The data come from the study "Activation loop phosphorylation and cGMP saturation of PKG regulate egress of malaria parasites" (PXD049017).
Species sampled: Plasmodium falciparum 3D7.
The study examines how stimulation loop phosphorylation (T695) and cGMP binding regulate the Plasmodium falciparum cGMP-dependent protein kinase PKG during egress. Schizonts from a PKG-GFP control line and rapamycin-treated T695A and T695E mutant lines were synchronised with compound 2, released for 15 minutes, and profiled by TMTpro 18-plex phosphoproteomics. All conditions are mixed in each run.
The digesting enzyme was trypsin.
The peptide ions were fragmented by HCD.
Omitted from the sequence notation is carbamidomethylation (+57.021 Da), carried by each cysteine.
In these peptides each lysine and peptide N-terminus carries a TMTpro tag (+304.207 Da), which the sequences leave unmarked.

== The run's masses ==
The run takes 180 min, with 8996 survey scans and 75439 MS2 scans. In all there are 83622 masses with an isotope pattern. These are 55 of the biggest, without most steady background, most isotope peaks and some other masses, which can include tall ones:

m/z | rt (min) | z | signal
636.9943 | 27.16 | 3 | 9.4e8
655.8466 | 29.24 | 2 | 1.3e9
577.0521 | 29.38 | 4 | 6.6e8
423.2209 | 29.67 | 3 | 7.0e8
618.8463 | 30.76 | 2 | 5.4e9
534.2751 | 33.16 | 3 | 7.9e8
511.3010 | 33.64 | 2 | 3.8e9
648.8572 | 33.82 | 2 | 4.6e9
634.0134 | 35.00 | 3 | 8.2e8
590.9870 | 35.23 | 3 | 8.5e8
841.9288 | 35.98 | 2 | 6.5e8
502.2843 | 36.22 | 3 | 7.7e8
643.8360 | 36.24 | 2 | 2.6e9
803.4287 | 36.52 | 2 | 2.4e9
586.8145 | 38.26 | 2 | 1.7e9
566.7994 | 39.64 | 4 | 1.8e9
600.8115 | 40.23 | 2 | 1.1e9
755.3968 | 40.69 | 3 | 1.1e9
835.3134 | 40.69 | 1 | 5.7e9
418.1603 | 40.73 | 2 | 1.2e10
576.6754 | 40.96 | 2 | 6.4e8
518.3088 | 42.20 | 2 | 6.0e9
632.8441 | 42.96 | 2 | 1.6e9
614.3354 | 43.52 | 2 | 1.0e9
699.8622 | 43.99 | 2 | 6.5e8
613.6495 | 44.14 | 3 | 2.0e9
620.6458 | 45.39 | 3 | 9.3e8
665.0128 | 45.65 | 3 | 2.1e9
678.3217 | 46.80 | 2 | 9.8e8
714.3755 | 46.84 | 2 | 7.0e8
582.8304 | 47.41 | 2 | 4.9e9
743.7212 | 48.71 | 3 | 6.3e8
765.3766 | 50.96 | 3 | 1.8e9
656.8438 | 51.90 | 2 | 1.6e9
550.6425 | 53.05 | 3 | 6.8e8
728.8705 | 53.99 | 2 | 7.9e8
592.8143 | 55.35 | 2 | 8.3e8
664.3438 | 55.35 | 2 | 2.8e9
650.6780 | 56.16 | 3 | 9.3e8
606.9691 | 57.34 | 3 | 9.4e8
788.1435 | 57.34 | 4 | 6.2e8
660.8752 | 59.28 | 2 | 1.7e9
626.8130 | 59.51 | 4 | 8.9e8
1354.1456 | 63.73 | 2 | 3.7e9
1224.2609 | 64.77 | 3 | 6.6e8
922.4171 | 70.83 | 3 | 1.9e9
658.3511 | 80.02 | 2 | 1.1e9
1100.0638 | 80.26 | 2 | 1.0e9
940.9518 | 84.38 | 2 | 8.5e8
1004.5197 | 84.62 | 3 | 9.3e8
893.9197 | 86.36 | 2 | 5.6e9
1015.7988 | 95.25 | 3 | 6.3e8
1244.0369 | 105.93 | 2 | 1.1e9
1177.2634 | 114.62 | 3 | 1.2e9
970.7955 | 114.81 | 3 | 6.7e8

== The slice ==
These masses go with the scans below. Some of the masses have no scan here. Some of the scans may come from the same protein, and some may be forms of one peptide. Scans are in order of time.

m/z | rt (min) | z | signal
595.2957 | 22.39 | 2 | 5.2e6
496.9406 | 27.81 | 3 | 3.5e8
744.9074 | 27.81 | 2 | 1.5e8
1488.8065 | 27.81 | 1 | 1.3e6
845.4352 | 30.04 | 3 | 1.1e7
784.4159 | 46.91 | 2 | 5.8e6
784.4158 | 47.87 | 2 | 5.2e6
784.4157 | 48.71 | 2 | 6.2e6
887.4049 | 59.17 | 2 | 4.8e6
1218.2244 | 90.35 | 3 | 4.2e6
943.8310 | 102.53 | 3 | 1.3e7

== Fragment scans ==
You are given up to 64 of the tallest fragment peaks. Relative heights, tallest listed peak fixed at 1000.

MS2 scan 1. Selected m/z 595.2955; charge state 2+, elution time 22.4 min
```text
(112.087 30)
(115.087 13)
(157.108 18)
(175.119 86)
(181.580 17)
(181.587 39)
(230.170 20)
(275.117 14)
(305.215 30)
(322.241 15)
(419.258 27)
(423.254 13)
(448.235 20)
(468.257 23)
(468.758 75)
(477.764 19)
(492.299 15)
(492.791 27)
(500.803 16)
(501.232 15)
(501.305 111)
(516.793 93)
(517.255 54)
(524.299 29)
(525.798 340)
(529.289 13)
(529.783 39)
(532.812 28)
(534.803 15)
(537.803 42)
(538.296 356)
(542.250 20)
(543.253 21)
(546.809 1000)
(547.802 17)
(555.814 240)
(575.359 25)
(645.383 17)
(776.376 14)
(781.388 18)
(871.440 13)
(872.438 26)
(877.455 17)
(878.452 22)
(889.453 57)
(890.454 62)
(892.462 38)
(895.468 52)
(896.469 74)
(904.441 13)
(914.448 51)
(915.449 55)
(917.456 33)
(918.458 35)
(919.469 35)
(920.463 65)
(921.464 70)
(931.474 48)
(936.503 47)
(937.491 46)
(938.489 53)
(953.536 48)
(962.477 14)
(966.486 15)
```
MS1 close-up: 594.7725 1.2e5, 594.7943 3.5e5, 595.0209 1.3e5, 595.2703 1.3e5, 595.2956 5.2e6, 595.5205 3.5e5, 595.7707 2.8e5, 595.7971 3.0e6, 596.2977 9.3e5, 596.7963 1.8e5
Proposed sequence: no confident match

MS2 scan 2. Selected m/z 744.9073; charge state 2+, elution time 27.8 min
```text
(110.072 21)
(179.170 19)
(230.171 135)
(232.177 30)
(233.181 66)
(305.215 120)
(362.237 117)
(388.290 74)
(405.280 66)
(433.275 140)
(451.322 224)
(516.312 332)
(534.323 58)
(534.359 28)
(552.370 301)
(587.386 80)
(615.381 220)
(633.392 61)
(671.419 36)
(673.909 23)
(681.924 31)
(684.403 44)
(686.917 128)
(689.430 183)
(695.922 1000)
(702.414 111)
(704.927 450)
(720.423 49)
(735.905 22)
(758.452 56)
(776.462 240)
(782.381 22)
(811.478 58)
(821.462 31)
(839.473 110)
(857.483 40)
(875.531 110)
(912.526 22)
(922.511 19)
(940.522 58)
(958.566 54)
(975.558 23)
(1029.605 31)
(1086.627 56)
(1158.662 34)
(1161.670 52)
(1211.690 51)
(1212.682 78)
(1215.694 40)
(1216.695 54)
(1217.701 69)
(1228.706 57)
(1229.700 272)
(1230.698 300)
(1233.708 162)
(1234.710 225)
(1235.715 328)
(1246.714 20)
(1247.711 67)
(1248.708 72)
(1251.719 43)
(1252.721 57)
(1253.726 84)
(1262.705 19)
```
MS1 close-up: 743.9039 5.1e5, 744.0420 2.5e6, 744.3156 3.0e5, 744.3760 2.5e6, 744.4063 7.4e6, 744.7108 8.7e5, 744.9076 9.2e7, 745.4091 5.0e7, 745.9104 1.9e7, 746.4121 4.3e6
Proposed sequence: GAT[Phospho]VSHTK [85%]; GATVS[Phospho]HTK [10%]
Positional isomers that this scan does not fully resolve.
Protein: Serine-repeat antigen protein 6 (SERA6, Q9TY96)
Annotation (best match): y1 (451.32) | y2 (552.37) | y3 (689.43) | y4 (776.46) | y5 (875.53) | b1 (362.24) | b2 (433.28) | y2-H2O (534.36) | y3-H2O (671.42) | y4-H2O (758.45) | y6-H3PO4 (958.57) | y7-H3PO4 (1029.61) | b3-H3PO4 (516.31) | b4-H3PO4 (615.38) | b5-H3PO4 (702.41) | b5-H2O (782.38) | b6-H3PO4 (839.47) | b7-H3PO4 (940.52) | a2 (405.28) | precursor-H3PO4^2 (695.92) | precursor-H2O^2 (735.91) | imm H (110.07) | intact tag (305.22)

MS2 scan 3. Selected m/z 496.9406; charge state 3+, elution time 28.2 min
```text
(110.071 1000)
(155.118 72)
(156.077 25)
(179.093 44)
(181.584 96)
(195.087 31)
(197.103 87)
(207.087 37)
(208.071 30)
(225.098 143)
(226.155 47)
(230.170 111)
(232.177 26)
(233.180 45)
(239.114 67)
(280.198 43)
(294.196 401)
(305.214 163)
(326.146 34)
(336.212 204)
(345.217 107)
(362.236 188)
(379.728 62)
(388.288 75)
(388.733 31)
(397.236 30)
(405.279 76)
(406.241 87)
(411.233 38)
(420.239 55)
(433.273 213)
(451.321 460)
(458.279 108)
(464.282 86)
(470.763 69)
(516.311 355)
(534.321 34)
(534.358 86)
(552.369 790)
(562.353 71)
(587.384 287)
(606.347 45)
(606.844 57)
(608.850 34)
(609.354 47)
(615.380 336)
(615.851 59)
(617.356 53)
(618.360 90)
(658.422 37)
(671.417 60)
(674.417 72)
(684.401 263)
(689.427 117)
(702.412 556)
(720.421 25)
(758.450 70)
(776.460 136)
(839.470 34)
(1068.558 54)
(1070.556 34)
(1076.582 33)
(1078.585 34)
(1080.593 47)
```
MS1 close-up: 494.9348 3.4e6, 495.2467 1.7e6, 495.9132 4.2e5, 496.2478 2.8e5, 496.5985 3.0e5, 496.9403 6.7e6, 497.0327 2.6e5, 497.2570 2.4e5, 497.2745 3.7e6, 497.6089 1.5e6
Same neutral mass as scan 2, at another charge and at about the same time. Shared peaks include scan 2's b1, b2, y1, y2, y3 and y4.
Proposed sequence: GAT[Phospho]VSHTK [90%]; GATVS[Phospho]HTK [10%]
Positional isomers that this scan does not fully resolve.
Protein: Serine-repeat antigen protein 6 (SERA6, Q9TY96)
Annotation (best match): y1 (451.32) | y2 (552.37) | y3 (689.43) | y3^2 (345.22) | y4 (776.46) | y4^2 (388.73) | b1 (362.24) | b2 (433.27) | y2-H2O (534.36) | y3-H2O (671.42) | y3-H2O^2 (336.21) | y4-H2O (758.45) | y4-H2O^2 (379.73) | b3-H3PO4 (516.31) | b4-H3PO4 (615.38) | b5-H3PO4 (702.41) | b6-H3PO4 (839.47) | b6-H3PO4^2 (420.24) | b7-H3PO4^2 (470.76) | a2 (405.28) | precursor-H3PO4^3 (464.28) | internal SH-CO (197.10) | internal SH-H2O (207.09) | internal SH (225.10) | internal HT (239.11) | internal SHT (326.15) | imm H (110.07) | intact tag (305.21)

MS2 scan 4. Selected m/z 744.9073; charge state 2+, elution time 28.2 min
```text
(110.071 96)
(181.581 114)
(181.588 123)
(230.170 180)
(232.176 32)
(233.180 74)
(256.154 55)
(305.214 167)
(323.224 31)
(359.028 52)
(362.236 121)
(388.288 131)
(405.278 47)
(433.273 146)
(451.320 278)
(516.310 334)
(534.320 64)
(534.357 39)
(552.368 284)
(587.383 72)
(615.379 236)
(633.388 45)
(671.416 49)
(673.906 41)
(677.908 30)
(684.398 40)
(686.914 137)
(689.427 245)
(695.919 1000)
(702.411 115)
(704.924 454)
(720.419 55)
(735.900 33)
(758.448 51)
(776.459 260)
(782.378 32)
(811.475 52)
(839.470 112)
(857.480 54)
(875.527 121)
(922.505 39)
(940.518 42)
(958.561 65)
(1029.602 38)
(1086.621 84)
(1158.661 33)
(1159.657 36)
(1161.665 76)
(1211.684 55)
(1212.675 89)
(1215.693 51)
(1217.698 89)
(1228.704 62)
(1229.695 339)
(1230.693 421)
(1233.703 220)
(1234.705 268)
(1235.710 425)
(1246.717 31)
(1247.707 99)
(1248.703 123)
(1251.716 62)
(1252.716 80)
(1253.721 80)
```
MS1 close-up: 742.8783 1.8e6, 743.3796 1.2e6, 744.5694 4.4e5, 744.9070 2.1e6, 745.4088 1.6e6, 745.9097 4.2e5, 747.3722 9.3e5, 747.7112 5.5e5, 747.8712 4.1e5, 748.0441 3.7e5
The same precursor as scan 2 and at about the same time. Shared peaks include that scan's b1, b2, y1, y2, y3, y4 and y5.
Proposed sequence: GAT[Phospho]VSHTK [90%]; GATVS[Phospho]HTK [10%]
Positional isomers that this scan does not fully resolve.
Protein: Serine-repeat antigen protein 6 (SERA6, Q9TY96)
Annotation (best match): y1 (451.32) | y2 (552.37) | y3 (689.43) | y4 (776.46) | y5 (875.53) | b1 (362.24) | b2 (433.27) | y2-H2O (534.36) | y3-H2O (671.42) | y4-H2O (758.45) | y6-H3PO4 (958.56) | y7-H3PO4 (1029.60) | b3-H3PO4 (516.31) | b4-H3PO4 (615.38) | b5-H3PO4 (702.41) | b5-H2O (782.38) | b6-H3PO4 (839.47) | b7-H3PO4 (940.52) | a2 (405.28) | precursor-H3PO4^2 (695.92) | precursor-H2O^2 (735.90) | imm H (110.07) | intact tag (305.21)

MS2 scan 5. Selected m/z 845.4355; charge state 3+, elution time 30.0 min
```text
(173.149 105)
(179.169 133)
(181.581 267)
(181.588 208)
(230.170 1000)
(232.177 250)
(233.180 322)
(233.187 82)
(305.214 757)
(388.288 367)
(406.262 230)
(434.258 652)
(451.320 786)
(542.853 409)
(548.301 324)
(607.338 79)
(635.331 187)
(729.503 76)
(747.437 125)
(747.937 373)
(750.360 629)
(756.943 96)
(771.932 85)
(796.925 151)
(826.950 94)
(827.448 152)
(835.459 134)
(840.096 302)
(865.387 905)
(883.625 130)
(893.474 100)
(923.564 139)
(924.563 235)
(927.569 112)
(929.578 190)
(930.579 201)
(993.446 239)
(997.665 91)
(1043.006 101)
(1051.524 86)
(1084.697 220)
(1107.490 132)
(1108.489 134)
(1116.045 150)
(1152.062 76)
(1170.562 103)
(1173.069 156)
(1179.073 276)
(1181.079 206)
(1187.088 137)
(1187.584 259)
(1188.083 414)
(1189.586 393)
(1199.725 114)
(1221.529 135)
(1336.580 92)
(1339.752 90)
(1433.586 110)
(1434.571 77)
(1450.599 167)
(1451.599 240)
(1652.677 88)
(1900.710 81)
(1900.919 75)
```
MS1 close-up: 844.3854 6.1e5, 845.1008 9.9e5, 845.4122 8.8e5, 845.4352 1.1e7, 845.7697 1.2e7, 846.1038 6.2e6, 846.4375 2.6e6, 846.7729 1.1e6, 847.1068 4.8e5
Proposed sequence: ENSDDQNNNDSNKK [99%]
Protein: Serine-repeat antigen protein 6 (SERA6, Q9TY96)
Annotation: y1 (451.32) | y2 (883.63) | y3 (997.67) | y4 (1084.70) | y4^2 (542.85) | y5 (1199.73) | y9^2 (835.46) | b1 (434.26) | b2 (548.30) | b3 (635.33) | b4 (750.36) | b5 (865.39) | b6 (993.45) | b7 (1107.49) | b8 (1221.53) | b10 (1450.60) | y9-NH3^2 (826.95) | b10-NH3 (1433.59) | a1 (406.26) | a3 (607.34) | intact tag (305.21) | y9-NH3^2 iso1 (827.45) | b7 iso1 (1108.49) | b10 iso1 (1451.60)

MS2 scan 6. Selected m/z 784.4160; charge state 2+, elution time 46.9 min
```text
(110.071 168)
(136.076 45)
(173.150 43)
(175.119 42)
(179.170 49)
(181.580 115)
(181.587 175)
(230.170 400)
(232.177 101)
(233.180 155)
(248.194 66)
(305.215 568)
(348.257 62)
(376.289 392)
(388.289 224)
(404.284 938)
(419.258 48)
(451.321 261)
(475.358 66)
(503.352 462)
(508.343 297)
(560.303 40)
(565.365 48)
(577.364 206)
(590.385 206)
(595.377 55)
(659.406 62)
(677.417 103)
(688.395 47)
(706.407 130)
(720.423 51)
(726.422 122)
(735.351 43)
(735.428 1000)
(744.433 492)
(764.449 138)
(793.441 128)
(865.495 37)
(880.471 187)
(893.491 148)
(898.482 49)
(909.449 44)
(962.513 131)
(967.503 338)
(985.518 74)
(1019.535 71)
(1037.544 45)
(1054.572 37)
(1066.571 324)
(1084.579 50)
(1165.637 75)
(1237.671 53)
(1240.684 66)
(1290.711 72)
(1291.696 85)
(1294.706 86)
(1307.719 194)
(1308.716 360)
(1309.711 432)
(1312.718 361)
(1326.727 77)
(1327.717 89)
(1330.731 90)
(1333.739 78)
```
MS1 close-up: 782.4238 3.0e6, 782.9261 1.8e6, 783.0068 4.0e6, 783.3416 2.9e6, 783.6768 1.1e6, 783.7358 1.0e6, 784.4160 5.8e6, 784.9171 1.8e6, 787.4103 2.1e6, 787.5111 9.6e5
Proposed sequence: VVSSSES[Phospho]GK [99%]
Protein: Serine-repeat antigen protein 6 (SERA6, Q9TY96)
Annotation: y1 (451.32) | y2 (508.34) | b1 (404.28) | b2 (503.35) | b3 (590.39) | b4 (677.42) | b5 (764.45) | b6 (893.49) | y3-H3PO4 (577.36) | y4-H3PO4 (706.41) | y5-H3PO4 (793.44) | y6-H3PO4 (880.47) | y7-H3PO4 (967.50) | y8-H3PO4 (1066.57) | b4-H2O (659.41) | b7-H3PO4 (962.51) | b8-H3PO4 (1019.54) | a1 (376.29) | a2 (475.36) | a6 (865.50) | precursor-H3PO4^2 (735.43) | intact tag (305.22)

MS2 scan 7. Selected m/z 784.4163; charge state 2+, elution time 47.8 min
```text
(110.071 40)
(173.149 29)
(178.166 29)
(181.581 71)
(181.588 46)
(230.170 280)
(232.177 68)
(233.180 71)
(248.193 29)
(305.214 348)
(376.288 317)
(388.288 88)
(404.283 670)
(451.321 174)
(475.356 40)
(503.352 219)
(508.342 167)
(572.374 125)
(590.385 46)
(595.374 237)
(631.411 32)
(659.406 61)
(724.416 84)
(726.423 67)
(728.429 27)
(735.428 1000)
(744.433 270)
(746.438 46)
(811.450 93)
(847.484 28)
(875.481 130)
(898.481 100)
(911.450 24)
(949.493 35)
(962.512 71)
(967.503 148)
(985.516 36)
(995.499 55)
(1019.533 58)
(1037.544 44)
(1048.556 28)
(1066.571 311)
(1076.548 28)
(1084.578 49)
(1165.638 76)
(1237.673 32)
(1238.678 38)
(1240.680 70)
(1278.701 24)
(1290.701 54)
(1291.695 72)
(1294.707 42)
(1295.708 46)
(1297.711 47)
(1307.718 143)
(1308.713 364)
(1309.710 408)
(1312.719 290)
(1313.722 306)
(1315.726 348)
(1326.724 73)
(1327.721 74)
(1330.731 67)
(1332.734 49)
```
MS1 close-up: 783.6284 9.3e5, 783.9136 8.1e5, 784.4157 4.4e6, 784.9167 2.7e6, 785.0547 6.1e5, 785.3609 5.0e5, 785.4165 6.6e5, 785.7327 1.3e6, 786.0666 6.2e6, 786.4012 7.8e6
Same precursor as scan 6. A modification may sit on another residue here, which would move the fragments between the two sites. The peaks in common include scan 6's b1, b2, y1 and y2.
Proposed sequence: VVS[Phospho]SSESGK [80%]; VVSS[Phospho]SESGK [15%]
Positional isomers that this scan does not fully resolve.
Protein: Serine-repeat antigen protein 6 (SERA6, Q9TY96)
Annotation (best match): y1 (451.32) | y2 (508.34) | y3 (595.37) | y4 (724.42) | y5 (811.45) | y6 (898.48) | b1 (404.28) | b2 (503.35) | y7-H3PO4 (967.50) | y8-H3PO4 (1066.57) | b3-H3PO4 (572.37) | b4-H3PO4 (659.41) | b5-H3PO4 (746.44) | b6-H3PO4 (875.48) | b7-H3PO4 (962.51) | b8-H3PO4 (1019.53) | a1 (376.29) | a2 (475.36) | precursor-H3PO4^2 (735.43) | intact tag (305.21)

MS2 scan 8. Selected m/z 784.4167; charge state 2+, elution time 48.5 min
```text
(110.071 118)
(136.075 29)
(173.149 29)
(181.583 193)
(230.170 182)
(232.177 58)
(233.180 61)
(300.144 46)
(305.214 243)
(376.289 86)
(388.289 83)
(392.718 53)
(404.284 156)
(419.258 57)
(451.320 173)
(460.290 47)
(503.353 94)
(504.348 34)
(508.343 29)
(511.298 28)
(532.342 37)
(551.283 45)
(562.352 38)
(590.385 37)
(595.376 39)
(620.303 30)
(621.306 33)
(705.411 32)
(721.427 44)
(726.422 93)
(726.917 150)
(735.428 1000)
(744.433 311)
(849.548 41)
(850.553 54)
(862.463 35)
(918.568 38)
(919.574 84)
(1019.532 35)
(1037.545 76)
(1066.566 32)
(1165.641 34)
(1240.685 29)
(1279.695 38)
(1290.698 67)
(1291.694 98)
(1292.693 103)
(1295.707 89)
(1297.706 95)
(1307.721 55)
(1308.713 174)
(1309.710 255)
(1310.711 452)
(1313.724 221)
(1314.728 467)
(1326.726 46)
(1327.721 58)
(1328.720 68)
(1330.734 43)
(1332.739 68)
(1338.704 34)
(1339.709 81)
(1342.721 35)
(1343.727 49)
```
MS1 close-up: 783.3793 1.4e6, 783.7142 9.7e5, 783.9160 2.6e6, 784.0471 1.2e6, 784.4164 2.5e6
The same precursor as scan 6, but 2 min later. A modification may sit on another residue here, which would move the fragments between the two sites. The peaks in common include scan 6's b1, b2, b3, y1 and y2.
Proposed sequence: VVSS[Phospho]SESGK [75%]; VVSSS[Phospho]ESGK [20%]
Positional isomers that this scan does not fully resolve.
Protein: Serine-repeat antigen protein 6 (SERA6, Q9TY96)
Annotation (best match): y1 (451.32) | y2 (508.34) | y3 (595.38) | b1 (404.28) | b2 (503.35) | b3 (590.39) | y8-H3PO4 (1066.57) | b8-H3PO4 (1019.53) | a1 (376.29) | precursor-H3PO4^2 (735.43) | intact tag (305.21)

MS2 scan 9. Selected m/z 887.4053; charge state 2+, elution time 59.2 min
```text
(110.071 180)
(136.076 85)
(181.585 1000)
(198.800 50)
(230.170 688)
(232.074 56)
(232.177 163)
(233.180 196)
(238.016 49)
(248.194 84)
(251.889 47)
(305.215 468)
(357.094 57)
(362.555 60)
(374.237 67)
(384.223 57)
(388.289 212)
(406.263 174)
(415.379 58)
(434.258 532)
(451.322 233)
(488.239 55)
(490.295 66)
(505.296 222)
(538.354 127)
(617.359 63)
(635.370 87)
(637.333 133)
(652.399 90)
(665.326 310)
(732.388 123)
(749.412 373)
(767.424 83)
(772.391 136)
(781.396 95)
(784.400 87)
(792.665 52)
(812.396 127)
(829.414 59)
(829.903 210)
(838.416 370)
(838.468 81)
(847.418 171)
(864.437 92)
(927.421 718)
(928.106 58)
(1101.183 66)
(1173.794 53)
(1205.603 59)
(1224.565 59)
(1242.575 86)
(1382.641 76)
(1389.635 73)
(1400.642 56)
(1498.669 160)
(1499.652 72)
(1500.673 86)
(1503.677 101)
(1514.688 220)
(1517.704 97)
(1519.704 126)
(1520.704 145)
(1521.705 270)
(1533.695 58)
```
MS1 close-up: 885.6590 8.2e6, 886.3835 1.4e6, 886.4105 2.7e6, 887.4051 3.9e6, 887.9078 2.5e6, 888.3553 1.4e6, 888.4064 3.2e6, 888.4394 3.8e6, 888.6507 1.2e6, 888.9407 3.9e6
Proposed sequence: EACFDKS[Phospho]DN [85%]
Protein: Translocation protein SEC62 (PF3D7_1438100, Q8IL86)
Annotation: b1 (434.26) | b2 (505.30) | b3 (665.33) | b4 (812.40) | b5 (927.42) | y4-H3PO4 (749.41) | y5-H3PO4 (864.44) | y8-H3PO4 (1242.58) | b8-H3PO4^2 (772.39) | a1 (406.26) | a3 (637.33) | a4 (784.40) | precursor-H3PO4^2 (838.42) | intact tag (305.22)

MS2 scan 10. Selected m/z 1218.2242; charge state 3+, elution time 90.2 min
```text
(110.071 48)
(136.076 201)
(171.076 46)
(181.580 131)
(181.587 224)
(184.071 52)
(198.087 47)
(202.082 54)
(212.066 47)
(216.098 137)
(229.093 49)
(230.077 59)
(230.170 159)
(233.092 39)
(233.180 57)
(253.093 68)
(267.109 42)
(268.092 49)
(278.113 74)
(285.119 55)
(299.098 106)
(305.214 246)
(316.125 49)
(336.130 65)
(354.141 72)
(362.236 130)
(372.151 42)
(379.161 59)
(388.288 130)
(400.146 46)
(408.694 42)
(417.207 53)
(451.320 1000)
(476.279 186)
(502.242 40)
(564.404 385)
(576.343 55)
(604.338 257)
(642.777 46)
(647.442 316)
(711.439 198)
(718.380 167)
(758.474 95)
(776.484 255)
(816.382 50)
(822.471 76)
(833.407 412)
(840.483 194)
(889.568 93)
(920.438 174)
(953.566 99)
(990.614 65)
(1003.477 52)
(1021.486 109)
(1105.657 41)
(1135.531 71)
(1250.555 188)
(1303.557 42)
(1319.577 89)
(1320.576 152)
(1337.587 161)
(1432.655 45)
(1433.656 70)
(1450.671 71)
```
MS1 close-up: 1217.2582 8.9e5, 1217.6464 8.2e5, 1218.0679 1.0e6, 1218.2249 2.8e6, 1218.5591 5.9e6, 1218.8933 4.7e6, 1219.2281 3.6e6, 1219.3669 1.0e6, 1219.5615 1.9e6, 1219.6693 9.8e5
Proposed sequence: GNQNDSTNDSIYNTSSNNS[Phospho]SNTLEM[Oxidation]LK [25%]; GNQNDSTNDSIYNTSSNNSS[Phospho]NTLEM[Oxidation]LK [20%]; GNQNDSTNDSIYNTS[Phospho]SNNSSNTLEM[Oxidation]LK [20%]; GNQNDSTNDSIYNTSS[Phospho]NNSSNTLEM[Oxidation]LK [15%]
Positional isomers that this scan does not fully resolve.
Protein: Importin subunit alpha (PF3D7_0812400, Q8IAW0), if the peptide is right
Annotation (best match): y1 (451.32) | y2 (564.40) | y3 (711.44) | y4 (840.48) | y5 (953.57) | b1 (362.24) | b2 (476.28) | b3 (604.34) | b4 (718.38) | b5 (833.41) | b6 (920.44) | b7 (1021.49) | b8 (1135.53) | b9 (1250.56) | b10 (1337.59) | b11 (1450.67) | y3-CH4SO (647.44) | y4-CH4SO (776.48) | y4-H2O (822.47) | y5-CH4SO (889.57) | y6-CH4SO (990.61) | b5-NH3 (816.38) | b7-H2O (1003.48) | b10-H2O (1319.58) | b11-H2O (1432.66) | b11-NH3 (1433.66) | a3 (576.34) | internal SN-H2O (184.07) | internal TN-H2O (198.09) | internal SN (202.08) | internal TN (216.10) | internal NN (229.09) | internal ND (230.08) | internal YN (278.11) | internal SNN (316.13) | internal YNT (379.16) | imm Y (136.08) | intact tag (305.21)

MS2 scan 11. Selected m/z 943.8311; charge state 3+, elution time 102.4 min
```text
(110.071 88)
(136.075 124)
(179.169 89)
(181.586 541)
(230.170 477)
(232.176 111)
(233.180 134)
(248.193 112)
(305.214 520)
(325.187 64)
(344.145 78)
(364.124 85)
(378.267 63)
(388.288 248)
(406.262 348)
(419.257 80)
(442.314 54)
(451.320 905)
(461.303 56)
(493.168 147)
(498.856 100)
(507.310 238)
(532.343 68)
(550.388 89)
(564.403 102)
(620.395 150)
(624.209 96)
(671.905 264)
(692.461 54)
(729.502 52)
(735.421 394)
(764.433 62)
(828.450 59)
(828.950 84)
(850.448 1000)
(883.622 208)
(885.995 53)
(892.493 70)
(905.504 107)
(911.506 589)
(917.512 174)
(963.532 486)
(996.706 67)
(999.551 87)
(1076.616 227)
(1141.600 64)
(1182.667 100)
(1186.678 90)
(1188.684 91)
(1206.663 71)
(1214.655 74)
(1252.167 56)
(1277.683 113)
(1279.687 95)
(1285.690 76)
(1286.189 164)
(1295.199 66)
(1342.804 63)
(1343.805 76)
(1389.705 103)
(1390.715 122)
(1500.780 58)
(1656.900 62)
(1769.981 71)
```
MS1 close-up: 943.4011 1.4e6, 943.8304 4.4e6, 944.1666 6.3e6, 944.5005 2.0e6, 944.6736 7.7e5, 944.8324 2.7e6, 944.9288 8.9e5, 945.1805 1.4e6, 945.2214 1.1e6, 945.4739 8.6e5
Proposed sequence: TTLDDIIES[Phospho]DGCEIKK [99%]
Protein: Hydrolase, putative (PF3D7_1237400, Q8I549)
Annotation: y1 (451.32) | y2 (883.62) | y2^2 (442.31) | y3 (996.71) | y3^2 (498.86) | y6 (1342.80) | y6^2 (671.91) | b1 (406.26) | b2 (507.31) | b3 (620.40) | b4 (735.42) | b5 (850.45) | b6 (963.53) | b7 (1076.62) | y9-H3PO4^2 (828.45) | b10-H3PO4 (1389.71) | a1 (378.27) | internal LDD (344.15) | intact tag (305.21) | y9-H3PO4^2 iso1 (828.95) | y6 iso1 (1343.81) | b10-H3PO4 iso1 (1390.72)

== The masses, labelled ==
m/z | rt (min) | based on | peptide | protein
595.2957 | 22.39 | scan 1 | no label | -
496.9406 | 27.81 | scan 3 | GAT[Phospho]VSHTK (site uncertain) | SERA6
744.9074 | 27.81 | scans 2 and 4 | GAT[Phospho]VSHTK (site uncertain) | SERA6
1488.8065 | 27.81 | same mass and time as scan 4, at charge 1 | GAT[Phospho]VSHTK (site uncertain) | SERA6
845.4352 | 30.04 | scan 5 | ENSDDQNNNDSNKK | SERA6
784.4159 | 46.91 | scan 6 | VVSSSES[Phospho]GK | SERA6
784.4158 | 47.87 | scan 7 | VVS[Phospho]SSESGK (site uncertain) | SERA6
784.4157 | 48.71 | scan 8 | VVSS[Phospho]SESGK (site uncertain) | SERA6
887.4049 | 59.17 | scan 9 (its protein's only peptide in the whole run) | EACFDKS[Phospho]DN | Translocation protein SEC62 (Q8IL86) (rests on one peptide)
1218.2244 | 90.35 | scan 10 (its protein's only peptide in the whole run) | GNQNDSTNDSIYNTSSNNS[Phospho]SNTLEM[Oxidation]LK (only a guess) | Importin subunit alpha (Q8IAW0), if the peptide is right (rests on one peptide)
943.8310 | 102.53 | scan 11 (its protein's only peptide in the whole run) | TTLDDIIES[Phospho]DGCEIKK | Hydrolase, putative (Q8I549) (rests on one peptide)

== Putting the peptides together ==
- Scans 2, 3, 4, 5, 6, 7 and 8: 3 peptides of Serine-repeat antigen protein 6 (SERA6, Q9TY96). These scans cover residues 92-108 and 536-549 of its 1031 residues.